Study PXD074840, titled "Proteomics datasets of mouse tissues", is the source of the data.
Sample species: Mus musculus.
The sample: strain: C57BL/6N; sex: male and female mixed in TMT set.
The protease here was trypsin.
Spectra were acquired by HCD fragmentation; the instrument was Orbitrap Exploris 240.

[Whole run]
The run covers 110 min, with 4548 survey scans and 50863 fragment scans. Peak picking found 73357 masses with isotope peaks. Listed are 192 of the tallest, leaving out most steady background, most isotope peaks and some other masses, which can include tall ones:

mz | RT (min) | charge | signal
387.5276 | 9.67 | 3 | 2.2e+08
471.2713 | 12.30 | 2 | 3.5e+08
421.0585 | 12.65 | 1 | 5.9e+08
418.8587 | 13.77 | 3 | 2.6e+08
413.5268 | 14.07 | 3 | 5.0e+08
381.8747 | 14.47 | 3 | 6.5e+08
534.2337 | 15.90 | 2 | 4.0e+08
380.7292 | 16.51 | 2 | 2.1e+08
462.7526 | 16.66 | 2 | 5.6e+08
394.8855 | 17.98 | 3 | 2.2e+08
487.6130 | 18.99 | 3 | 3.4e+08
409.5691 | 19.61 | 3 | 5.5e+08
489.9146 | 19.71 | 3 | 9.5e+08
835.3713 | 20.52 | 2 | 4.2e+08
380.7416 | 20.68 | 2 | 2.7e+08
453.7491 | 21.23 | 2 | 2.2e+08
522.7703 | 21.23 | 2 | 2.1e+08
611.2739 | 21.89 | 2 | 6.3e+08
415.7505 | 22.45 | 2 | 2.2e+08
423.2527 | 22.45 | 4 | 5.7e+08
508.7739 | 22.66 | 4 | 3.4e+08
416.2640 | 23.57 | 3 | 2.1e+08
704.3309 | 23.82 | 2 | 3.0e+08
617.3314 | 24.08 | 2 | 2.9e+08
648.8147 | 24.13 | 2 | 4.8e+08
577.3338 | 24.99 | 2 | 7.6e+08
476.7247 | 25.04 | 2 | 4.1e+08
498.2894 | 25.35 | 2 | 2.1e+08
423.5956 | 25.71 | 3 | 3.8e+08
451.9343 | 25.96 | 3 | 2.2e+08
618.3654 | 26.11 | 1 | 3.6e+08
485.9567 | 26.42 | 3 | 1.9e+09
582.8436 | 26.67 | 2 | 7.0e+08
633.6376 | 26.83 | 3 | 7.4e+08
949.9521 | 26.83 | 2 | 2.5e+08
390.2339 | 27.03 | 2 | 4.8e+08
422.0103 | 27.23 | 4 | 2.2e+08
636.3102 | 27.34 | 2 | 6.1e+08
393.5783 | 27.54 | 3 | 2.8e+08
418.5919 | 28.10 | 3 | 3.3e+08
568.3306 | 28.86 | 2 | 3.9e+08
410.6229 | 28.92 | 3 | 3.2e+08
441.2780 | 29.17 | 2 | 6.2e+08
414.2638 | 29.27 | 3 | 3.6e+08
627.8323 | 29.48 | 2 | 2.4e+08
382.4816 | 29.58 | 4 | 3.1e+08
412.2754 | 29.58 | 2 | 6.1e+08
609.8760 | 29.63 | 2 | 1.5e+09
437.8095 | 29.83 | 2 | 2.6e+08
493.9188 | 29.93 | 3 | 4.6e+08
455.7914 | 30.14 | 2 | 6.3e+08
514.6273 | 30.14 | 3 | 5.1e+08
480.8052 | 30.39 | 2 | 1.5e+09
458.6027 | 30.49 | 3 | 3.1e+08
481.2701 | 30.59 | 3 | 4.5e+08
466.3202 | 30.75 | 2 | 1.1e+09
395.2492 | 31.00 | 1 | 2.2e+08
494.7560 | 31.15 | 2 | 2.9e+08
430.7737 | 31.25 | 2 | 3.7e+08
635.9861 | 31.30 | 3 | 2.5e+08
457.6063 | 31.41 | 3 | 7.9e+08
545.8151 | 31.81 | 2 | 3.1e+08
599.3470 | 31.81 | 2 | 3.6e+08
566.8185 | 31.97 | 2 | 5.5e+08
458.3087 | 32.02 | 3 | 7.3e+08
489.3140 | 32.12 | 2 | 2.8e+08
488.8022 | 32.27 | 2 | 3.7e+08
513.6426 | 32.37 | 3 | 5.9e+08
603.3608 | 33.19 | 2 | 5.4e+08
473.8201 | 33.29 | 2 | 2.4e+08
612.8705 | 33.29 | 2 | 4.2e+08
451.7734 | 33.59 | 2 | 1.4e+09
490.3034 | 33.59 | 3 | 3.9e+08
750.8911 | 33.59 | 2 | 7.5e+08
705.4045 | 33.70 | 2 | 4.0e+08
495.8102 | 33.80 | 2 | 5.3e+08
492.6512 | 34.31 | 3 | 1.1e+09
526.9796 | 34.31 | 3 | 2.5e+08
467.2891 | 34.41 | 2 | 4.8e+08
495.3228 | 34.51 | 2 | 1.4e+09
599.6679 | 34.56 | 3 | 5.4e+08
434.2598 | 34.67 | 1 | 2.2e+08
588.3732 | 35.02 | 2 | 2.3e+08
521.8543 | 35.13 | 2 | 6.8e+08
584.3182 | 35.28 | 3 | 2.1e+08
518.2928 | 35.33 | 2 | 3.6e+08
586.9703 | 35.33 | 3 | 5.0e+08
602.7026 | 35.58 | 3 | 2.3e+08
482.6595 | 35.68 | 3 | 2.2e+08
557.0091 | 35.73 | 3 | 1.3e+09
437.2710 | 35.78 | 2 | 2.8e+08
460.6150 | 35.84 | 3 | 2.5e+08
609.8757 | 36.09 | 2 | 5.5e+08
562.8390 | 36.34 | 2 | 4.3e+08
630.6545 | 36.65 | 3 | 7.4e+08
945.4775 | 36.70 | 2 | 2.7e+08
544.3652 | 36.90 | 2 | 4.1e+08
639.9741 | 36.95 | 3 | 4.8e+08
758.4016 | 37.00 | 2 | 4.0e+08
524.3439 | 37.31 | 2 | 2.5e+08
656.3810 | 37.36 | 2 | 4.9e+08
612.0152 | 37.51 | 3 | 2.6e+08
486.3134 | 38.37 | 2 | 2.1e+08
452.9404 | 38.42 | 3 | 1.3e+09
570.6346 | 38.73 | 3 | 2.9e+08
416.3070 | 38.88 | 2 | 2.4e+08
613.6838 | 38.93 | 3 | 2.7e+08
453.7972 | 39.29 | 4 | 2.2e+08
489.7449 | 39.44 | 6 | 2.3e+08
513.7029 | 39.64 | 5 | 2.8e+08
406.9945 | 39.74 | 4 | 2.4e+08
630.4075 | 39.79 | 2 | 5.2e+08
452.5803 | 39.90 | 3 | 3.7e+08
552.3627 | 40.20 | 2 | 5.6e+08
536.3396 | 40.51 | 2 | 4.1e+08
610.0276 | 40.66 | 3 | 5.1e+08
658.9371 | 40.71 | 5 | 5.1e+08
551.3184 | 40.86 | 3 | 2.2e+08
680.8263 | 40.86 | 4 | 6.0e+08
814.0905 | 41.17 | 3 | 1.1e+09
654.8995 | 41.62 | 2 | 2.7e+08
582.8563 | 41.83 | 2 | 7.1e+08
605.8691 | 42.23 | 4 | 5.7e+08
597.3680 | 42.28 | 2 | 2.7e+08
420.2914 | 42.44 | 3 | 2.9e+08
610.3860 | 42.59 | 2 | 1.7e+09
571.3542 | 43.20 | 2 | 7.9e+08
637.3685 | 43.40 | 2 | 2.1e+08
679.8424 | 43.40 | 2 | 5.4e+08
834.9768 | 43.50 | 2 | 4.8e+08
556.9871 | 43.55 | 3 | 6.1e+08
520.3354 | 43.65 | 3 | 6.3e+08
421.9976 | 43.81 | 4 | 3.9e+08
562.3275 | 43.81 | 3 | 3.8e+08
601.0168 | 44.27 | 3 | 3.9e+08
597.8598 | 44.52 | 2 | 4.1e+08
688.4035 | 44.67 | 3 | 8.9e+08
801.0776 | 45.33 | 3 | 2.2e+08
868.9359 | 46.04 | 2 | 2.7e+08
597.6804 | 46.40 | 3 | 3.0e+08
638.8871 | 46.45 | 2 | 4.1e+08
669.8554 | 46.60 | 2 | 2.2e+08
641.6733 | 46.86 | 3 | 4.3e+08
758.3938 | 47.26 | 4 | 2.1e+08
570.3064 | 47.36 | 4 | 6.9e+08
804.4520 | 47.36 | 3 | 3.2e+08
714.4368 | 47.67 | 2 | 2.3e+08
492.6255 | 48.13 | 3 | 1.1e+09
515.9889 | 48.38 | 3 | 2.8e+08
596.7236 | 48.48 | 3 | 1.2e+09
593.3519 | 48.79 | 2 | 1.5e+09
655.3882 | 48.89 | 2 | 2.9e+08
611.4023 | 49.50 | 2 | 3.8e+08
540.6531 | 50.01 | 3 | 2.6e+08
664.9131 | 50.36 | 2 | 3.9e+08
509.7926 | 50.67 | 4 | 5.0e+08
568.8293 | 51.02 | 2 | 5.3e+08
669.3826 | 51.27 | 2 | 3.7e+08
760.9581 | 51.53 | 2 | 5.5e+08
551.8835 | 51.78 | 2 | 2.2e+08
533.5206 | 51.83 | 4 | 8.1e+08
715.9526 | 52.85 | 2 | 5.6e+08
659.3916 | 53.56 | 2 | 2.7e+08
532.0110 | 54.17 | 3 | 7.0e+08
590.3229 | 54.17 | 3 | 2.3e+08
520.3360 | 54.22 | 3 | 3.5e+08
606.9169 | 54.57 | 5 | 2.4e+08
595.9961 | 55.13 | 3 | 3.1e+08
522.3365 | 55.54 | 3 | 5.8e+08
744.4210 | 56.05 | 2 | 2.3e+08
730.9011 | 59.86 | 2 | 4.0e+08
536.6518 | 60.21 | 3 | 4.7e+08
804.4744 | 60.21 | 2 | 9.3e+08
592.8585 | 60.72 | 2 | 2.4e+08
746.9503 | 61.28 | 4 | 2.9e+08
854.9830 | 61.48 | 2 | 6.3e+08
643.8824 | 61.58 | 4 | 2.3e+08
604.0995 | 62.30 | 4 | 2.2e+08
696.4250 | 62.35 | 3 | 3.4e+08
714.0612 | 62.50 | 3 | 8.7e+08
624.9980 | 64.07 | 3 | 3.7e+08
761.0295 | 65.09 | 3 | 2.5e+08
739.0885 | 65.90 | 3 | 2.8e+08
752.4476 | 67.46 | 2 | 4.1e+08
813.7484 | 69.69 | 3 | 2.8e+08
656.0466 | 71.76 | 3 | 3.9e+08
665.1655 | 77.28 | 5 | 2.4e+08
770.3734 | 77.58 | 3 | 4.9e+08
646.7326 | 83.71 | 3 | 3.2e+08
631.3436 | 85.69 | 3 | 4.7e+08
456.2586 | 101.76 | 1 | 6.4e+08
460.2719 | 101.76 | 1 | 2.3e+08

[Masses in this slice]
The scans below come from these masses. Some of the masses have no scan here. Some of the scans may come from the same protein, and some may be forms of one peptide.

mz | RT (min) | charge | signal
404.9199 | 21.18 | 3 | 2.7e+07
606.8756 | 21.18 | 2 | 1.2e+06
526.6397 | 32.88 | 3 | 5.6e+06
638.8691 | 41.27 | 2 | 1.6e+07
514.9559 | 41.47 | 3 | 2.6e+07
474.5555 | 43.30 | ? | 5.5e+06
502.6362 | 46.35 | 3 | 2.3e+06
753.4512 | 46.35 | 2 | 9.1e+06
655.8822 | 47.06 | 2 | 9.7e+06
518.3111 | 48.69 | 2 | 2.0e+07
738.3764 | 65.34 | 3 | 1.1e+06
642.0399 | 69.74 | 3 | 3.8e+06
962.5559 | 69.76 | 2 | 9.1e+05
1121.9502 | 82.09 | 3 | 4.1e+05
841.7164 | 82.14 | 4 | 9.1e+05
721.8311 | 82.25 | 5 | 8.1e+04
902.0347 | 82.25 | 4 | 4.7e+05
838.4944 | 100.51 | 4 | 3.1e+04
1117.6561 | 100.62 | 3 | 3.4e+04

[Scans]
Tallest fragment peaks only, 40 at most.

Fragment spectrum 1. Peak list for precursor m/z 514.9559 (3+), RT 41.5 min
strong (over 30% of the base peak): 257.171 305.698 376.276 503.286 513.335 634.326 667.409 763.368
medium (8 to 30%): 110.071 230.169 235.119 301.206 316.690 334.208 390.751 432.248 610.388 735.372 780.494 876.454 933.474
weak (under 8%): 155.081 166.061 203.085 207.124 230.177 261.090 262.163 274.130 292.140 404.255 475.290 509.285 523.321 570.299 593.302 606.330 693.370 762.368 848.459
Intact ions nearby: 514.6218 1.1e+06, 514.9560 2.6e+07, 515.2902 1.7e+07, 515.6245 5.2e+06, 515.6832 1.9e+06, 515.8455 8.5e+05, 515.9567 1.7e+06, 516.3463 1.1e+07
Matched peaks:
imm H	110.071
GP internal	155.081
MA internal	203.085
PH-CO internal	207.124
intact tag	230.169
PH internal	235.119
y2++	257.171
ME internal	261.090
GPH internal	292.140
b1	301.206
y3++	305.698
y4++	334.208
y1	376.276
y5++	390.751
a2	404.255
b2	432.248
a3	475.290
b3	503.286
p-NH3+++	509.285
y2	513.335
a4	606.330
y3	610.388
b4	634.326
y4	667.409
a5	735.372
b5	763.368
y5	780.494
a6	848.459
b6	876.454
b7	933.474
Proposed sequence: (+229.16)-AMAMELGPHK(+229.16)
Estimated probability: 0.99
Next best: nothing close

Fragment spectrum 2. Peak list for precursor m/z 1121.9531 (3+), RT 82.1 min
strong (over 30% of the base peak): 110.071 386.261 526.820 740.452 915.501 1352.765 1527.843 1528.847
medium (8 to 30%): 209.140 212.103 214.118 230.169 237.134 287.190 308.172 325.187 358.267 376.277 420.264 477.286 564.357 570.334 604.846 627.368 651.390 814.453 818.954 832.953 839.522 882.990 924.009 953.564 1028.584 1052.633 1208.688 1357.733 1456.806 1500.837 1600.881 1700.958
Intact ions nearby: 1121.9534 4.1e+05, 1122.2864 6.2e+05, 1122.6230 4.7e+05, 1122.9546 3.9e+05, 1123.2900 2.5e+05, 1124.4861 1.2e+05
Matched peaks:
imm H	110.071
HV-CO internal	209.140
PN internal	212.103
VN internal	214.118
intact tag	230.169
HV internal	237.134
b1	287.190
VAH internal	308.172
PNL internal	325.187
a2	358.267
y1	376.277
b2	386.261
y3	564.357
b5	627.368
y4	651.390
b6	740.452
y5	814.453
b15++	832.953
b7	839.522
y6	915.501
b17-H2O++	924.009
b8	953.564
y7	1028.584
b9	1052.633
b11-H2O	1208.688
y10	1352.765
b12	1357.733
b13	1456.806
b14	1527.843
b14 M+1	1528.847
y12	1600.881
Proposed sequence: (+229.16)-GVPGSIVNVSSMVAHVTFPNLITYSSTK(+229.16)
Estimated probability: 0.99
Next best: nothing close

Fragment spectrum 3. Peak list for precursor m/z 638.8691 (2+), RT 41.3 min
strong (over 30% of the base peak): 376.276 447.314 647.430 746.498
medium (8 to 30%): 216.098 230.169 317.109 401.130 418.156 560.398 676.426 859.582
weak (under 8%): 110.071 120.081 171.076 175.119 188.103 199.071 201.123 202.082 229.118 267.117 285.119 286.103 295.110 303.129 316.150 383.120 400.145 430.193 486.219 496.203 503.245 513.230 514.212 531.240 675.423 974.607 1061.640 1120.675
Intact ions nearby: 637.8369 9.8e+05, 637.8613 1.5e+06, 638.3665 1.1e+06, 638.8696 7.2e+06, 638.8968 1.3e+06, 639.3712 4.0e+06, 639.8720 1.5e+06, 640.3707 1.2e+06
Matched peaks:
a2	188.103
b2-NH3	199.071
SL internal	201.123
NS internal	202.082
b2	216.098
DL internal	229.118
intact tag	230.169
b3-H2O	285.119
b3-NH3	286.103
b3	303.129
SDL internal	316.150
NSD internal	317.109
y1	376.276
b4-H2O	400.145
b4-NH3	401.130
b4	418.156
NSDL internal	430.193
y2	447.314
a5	503.245
b5-H2O	513.230
b5-NH3	514.212
b5	531.240
y3	560.398
y4	647.430
y5	746.498
y6	859.582
y7	974.607
y8	1061.640
Proposed sequence: TNSDLVSLAK(+229.16)
Estimated probability: 0.99
Next best: nothing close

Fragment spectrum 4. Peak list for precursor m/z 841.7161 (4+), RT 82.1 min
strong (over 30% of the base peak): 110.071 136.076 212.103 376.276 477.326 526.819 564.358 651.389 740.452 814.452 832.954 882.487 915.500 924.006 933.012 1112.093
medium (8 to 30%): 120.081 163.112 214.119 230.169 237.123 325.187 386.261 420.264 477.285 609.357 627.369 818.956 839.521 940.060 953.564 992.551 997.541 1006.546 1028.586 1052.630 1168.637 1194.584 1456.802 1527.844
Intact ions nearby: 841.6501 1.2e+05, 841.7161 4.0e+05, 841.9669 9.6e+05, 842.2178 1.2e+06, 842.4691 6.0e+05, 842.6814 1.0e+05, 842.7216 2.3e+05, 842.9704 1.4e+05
Same neutral mass as scan 2, at another charge and at about the same time. The peaks in common include scan 2's b14, b15++, y1, y3, y4, y5, y6 and y7.
Matched peaks:
imm H	110.071
imm F	120.081
imm Y	136.076
PN internal	212.103
VN internal	214.119
intact tag	230.169
PNL internal	325.187
y1	376.276
b2	386.261
y2	477.326
y3	564.358
b5-H2O	609.357
b5	627.369
y4	651.389
b6	740.452
y5	814.452
b15++	832.954
b7	839.521
b16++	882.487
y6	915.500
b17-H2O++	924.006
b17++	933.012
b8	953.564
b18-H2O++	997.541
b18++	1006.546
y7	1028.586
b9	1052.630
b20++	1112.093
b21++	1168.637
b13	1456.802
b14	1527.844
Proposed sequence: (+229.16)-GVPGSIVNVSSMVAHVTFPNLITYSSTK(+229.16)
Estimated probability: 0.99
Next best: nothing close

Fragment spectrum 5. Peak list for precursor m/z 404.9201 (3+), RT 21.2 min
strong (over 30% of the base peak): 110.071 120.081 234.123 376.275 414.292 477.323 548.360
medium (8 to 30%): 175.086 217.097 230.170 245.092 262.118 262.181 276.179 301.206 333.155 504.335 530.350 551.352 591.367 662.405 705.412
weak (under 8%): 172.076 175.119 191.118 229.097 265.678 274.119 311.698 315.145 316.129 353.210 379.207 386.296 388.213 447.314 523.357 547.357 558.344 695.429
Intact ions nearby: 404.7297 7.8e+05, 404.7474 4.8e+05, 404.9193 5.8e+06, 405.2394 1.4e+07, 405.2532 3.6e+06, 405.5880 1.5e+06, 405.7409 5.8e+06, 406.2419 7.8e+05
Matched peaks:
imm H	110.071
intact tag	230.170
b3++	276.179
b1	301.206
b4++	311.698
y1	376.275
a2	386.296
b2	414.292
y2	447.314
y3	504.335
a3	523.357
b3	551.352
y4	591.367
y5	662.405
Proposed sequence: (+229.16)-ALHASGAK(+229.16)
Estimated probability: 0.99
Next best: nothing close

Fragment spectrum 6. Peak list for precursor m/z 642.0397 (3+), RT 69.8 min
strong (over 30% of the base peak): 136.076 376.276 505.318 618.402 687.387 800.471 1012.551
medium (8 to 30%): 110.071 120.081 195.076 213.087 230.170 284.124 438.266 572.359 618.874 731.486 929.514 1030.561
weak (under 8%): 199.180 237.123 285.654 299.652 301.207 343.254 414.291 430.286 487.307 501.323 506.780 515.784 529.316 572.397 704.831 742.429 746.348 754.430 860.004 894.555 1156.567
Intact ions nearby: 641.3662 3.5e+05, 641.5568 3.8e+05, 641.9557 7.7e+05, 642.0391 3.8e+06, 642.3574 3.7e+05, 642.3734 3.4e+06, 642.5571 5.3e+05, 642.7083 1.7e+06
Matched peaks:
imm Y	136.076
intact tag	230.170
b1	343.254
y1	376.276
b2	414.291
y2-H2O	487.307
b3	501.323
y2	505.318
b4	572.359
y3	618.402
b5	687.387
y4	731.486
b6	800.471
y5	894.555
b7	929.514
b8-H2O	1012.551
b8	1030.561
Proposed sequence: (+229.16)-LASADIETYLLEK(+229.16)
Estimated probability: 0.99
Next best: nothing close

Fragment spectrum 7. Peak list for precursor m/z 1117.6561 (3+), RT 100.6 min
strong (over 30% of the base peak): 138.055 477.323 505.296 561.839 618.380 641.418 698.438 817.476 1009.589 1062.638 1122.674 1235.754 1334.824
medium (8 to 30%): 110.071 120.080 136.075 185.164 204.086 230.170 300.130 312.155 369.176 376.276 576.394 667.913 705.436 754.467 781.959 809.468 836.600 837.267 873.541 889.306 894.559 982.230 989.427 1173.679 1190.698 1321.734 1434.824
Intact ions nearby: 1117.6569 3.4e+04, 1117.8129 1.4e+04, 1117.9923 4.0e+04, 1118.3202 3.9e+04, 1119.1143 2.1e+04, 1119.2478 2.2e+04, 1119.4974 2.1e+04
Matched peaks:
imm F	120.080
intact tag	230.170
NNA internal	300.130
PVD internal	312.155
GPVD internal	369.176
y1	376.276
y2	477.323
y3	576.394
b5	641.418
b6	698.438
y4	705.436
b8	894.559
b9	1009.589
y7	1062.638
b10	1122.674
y8-NH3	1173.679
y8	1190.698
b11	1235.754
y9	1321.734
b12	1334.824
y10	1434.824
Proposed sequence: (+229.16)-ALGGIGPVDLLVNNAALVIMQPFLEVTK(+229.16)
Estimated probability: 0.99
Next best: nothing close

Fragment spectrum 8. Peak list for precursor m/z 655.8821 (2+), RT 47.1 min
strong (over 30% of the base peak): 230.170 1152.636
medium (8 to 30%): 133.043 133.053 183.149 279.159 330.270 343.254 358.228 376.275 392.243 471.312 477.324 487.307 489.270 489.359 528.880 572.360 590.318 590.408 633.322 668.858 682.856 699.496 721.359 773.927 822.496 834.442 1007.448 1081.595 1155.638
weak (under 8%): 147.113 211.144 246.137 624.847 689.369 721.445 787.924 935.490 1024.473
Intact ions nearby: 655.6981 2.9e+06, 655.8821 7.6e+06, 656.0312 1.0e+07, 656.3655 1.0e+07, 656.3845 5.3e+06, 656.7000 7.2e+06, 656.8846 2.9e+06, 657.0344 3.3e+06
Matched peaks:
intact tag	230.170
b2	358.228
y1	376.275
y2	477.324
b3	489.270
b4	590.318
y3	590.408
b5	721.359
y4	721.445
y5	822.496
b6	834.442
b7	935.490
Proposed sequence: (+229.16)-GAMTMLTK(+229.16)
Estimated probability: 0.99
Next best: nothing close

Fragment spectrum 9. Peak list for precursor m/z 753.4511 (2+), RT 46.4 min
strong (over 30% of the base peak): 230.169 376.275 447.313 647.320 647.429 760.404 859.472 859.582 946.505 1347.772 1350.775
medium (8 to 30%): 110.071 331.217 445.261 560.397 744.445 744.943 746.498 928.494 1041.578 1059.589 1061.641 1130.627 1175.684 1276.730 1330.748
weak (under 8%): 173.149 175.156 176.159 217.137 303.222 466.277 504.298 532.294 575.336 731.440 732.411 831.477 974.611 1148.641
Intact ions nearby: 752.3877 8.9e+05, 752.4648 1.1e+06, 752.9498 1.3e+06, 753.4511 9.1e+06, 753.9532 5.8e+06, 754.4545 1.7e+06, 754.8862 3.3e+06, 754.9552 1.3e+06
Relative to scan 3, the neutral mass is about 229.16 Da heavier. Recurring here: scan 3's y1, y2, y3, y4, y5, y6, y7 and y8. Moved by the same mass: that scan's b2 to 445.261, b3 to 532.294, b4 to 647.320, b5 to 760.404.
Matched peaks:
intact tag	230.169
a1	303.222
b1	331.217
y1	376.275
b2	445.261
y2	447.313
a3	504.298
b3	532.294
y3	560.397
b4	647.320
y4	647.429
a5	732.411
p-H2O++	744.445
p-NH3++	744.943
y5	746.498
b5	760.404
a6	831.477
b6	859.472
y6	859.582
b7-H2O	928.494
b7	946.505
y7	974.611
b8-H2O	1041.578
b8	1059.589
y8	1061.641
b9	1130.627
y9	1175.684
Proposed sequence: (+229.16)-TNSDLVSLAK(+229.16)
Estimated probability: 0.99
Next best: nothing close

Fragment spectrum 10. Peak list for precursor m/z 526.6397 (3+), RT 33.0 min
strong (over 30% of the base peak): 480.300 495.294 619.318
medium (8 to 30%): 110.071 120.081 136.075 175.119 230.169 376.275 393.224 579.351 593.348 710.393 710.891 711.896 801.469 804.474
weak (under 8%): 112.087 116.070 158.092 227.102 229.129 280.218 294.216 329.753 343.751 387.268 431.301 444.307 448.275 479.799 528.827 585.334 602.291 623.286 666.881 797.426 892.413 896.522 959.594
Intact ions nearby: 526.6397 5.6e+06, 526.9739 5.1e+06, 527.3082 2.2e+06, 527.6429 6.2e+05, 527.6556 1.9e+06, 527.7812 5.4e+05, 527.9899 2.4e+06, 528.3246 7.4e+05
Matched peaks:
imm R-NH3	112.087
imm F	120.081
y1-NH3	158.092
y1	175.119
PE internal	227.102
y2-NH3	229.129
intact tag	230.169
b1++	294.216
b2++	343.751
b3++	387.268
y3	393.224
b5++	480.300
b6++	528.827
b7++	593.348
y5-NH3	602.291
y5	619.318
b8++	666.881
y8	892.413
b5	959.594
Proposed sequence: (+229.16)-K(+229.16)VSADPEFAR
Estimated probability: 0.99
Next best: nothing close

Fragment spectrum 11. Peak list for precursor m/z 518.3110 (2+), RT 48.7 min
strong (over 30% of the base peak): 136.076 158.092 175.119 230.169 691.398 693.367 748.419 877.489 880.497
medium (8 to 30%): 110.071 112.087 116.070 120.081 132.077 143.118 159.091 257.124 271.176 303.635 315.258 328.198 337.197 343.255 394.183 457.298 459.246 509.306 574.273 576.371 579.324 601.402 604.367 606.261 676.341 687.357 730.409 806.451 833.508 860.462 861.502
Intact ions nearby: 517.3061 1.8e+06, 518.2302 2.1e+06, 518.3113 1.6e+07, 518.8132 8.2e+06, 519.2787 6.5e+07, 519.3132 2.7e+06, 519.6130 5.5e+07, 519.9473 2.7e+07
Matched peaks:
imm R-NH3	112.087
imm F	120.081
y1-NH3	158.092
y1	175.119
intact tag	230.169
y2-NH3	271.176
a1	315.258
y3-NH3	328.198
b1	343.255
b2	457.298
p-H2O++	509.306
a3	576.371
y5	579.324
b3	604.367
y6-NH3	676.341
b4	691.398
y6	693.367
b5-H2O	730.409
b5	748.419
a6	833.508
b6	861.502
Proposed sequence: (+229.16)-LNFSGLR
Estimated probability: 0.99
Next best: nothing close

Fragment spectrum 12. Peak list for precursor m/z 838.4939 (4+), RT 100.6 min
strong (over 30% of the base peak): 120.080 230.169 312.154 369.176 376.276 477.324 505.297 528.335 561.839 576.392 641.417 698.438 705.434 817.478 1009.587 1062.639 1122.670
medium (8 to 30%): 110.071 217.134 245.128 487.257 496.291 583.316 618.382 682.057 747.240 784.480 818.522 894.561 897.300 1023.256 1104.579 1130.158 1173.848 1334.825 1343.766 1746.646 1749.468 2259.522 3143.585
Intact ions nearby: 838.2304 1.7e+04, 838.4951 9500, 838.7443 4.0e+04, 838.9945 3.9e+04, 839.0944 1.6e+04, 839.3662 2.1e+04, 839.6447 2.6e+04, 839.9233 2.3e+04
Same neutral mass as scan 7, in a different charge state and at about the same time. The peaks in common include scan 7's b9, b10, b12, y1, y2, y3, y4 and y7.
Matched peaks:
imm F	120.080
PF-CO internal	217.134
intact tag	230.169
PF internal	245.128
PVD internal	312.154
GPVD internal	369.176
y1	376.276
y2	477.324
PFLE internal	487.257
b4	528.335
y3	576.392
b5	641.417
b6	698.438
y4	705.434
y5	818.522
b8	894.561
b9	1009.587
y7	1062.639
b10	1122.670
b12	1334.825
Proposed sequence: (+229.16)-ALGGIGPVDLLVNNAALVIMQPFLEVTK(+229.16)
Estimated probability: 0.90
Next best: nothing close

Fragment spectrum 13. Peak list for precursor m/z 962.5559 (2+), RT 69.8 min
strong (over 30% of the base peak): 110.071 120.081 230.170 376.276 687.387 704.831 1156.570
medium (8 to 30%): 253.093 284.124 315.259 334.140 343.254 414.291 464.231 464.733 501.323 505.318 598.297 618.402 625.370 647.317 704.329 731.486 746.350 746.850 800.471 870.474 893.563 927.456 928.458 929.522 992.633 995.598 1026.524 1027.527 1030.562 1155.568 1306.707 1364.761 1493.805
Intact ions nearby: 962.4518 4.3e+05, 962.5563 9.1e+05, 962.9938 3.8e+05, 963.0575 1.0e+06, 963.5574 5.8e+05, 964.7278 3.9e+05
Same neutral mass as scan 6, at another charge and at about the same time. Recurring here: that scan's b5, b6, b7, b8, y1, y2, y3 and y4.
Matched peaks:
intact tag	230.170
a1	315.259
b1	343.254
y1	376.276
b2	414.291
b3	501.323
y2	505.318
y3	618.402
b5	687.387
y4	731.486
b6	800.471
b7	929.522
y6	995.598
b8	1030.562
b10	1306.707
y11-NH3	1493.805
Proposed sequence: (+229.16)-LASADIETYLLEK(+229.16)
Estimated probability: 0.99
Next best: nothing close

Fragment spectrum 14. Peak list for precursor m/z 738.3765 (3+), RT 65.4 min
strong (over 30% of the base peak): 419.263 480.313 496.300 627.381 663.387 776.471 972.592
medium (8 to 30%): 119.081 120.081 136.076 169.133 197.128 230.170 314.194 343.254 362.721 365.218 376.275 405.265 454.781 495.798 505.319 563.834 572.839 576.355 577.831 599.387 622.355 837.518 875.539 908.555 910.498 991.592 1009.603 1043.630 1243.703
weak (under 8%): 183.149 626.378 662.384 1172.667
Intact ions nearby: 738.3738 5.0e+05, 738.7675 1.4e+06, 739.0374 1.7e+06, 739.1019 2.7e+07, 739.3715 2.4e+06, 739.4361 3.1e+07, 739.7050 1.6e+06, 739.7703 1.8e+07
Matched peaks:
imm F	120.081
imm Y	136.076
intact tag	230.170
y1	376.275
Proposed sequence: (+42.01)-SSDAEMAVFGEAAPYLRK(+229.16)
Estimated probability: 0.60
Next best: nothing close
Further peaks fit a co-eluting peptide: (+229.16)-IHFPLATYAPVISAEK(+229.16)/3 at m/z 739.10, with b2 480.313, y2 505.319, y3 576.355, b3 627.381, y4 663.387, y5 776.471, b5 837.518, y6 875.539, b6 908.555, y7 972.592, b7 1009.603, y8 1043.630, b8 1172.667, b9 1243.703

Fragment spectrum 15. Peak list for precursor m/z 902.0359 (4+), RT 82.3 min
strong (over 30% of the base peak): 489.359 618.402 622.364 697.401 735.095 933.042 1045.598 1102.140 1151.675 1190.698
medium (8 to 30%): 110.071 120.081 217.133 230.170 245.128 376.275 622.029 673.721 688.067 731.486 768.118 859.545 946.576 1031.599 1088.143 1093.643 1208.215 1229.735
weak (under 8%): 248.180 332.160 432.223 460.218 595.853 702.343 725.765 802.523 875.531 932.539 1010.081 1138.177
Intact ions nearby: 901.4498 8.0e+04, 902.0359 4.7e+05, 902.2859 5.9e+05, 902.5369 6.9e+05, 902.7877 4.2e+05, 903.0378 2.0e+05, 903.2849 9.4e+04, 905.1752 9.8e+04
Matched peaks:
imm F	120.081
PF-CO internal	217.133
intact tag	230.170
PF internal	245.128
PFS internal	332.160
y1	376.275
PFSGA internal	460.218
y2	489.359
y9++	595.853
y3	618.402
b9+++	622.364
b11+++	673.721
b12+++	697.401
y4	731.486
b13+++	735.095
b14+++	768.118
y5	802.523
y6	859.545
b8++	875.531
b9++	933.042
y7	946.576
b11++	1010.081
b12++	1045.598
y8	1093.643
b13++	1102.140
b14++	1151.675
y9	1190.698
b15++	1208.215
b6	1229.735
Proposed sequence: (+229.16)-IK(+229.16)EWVDK(+229.16)YDPGALVIPFSGALELK(+229.16)
Estimated probability: 0.99
Next best: nothing close

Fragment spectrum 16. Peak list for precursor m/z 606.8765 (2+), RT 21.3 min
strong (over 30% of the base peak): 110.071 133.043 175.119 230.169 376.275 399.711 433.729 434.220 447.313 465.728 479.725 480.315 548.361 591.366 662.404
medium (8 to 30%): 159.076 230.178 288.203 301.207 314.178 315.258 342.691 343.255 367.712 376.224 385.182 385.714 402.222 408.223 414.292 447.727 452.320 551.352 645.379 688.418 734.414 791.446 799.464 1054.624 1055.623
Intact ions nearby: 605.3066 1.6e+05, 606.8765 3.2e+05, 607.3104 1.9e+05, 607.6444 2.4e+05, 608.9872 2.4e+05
Same neutral mass as scan 5, at another charge and at about the same time. The peaks in common include scan 5's b1, b2, b3, y1, y2, y4 and y5.
Matched peaks:
imm H	110.071
intact tag	230.169
b1	301.207
y1	376.275
b2	414.292
y2	447.313
b3	551.352
y4	591.366
y5-NH3	645.379
y5	662.404
y6	799.464
Proposed sequence: (+229.16)-ALHASGAK(+229.16)
Estimated probability: 0.99
Next best: nothing close

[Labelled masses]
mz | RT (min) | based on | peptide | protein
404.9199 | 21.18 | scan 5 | (+229.16)-ALHASGAK(+229.16) | Cbr2
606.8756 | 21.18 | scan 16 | (+229.16)-ALHASGAK(+229.16) | Cbr2
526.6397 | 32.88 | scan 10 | (+229.16)-K(+229.16)VSADPEFAR | Cbr2
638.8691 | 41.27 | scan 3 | TNSDLVSLAK(+229.16) | Cbr2
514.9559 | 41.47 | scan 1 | (+229.16)-AMAMELGPHK(+229.16) | Cbr2
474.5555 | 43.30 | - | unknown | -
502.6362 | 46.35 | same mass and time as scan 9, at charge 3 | (+229.16)-TNSDLVSLAK(+229.16) | Cbr2
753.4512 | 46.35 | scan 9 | (+229.16)-TNSDLVSLAK(+229.16) | Cbr2
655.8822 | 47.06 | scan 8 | (+229.16)-GAMTMLTK(+229.16) | Cbr2
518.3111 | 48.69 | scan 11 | (+229.16)-LNFSGLR | Cbr2
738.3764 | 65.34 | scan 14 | (+42.01)-SSDAEMAVFGEAAPYLRK(+229.16) (uncertain) | Myh4 (or a close relative), if the peptide is right
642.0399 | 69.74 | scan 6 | (+229.16)-LASADIETYLLEK(+229.16) | Myh4 (or a close relative)
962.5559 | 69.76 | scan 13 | (+229.16)-LASADIETYLLEK(+229.16) | Myh4 (or a close relative)
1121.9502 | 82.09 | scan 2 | (+229.16)-GVPGSIVNVSSMVAHVTFPNLITYSSTK(+229.16) | Cbr2
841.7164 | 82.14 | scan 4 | (+229.16)-GVPGSIVNVSSMVAHVTFPNLITYSSTK(+229.16) | Cbr2
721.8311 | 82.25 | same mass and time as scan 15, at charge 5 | (+229.16)-IK(+229.16)EWVDK(+229.16)YDPGALVIPFSGALELK(+229.16) | Ola1
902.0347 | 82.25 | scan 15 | (+229.16)-IK(+229.16)EWVDK(+229.16)YDPGALVIPFSGALELK(+229.16) | Ola1
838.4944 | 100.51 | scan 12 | (+229.16)-ALGGIGPVDLLVNNAALVIMQPFLEVTK(+229.16) | Cbr2
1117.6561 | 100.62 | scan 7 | (+229.16)-ALGGIGPVDLLVNNAALVIMQPFLEVTK(+229.16) | Cbr2

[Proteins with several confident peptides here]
- Scans 1, 2, 3, 4, 5, 7, 8, 9, 10, 11, 12 and 16: 8 peptides of Carbonyl reductase [NADPH] 2 (Cbr2, P08074). These scans cover residues 3-9, 26-33, 40-49, 70-97, 126-171 and 189-198 of its 244 residues.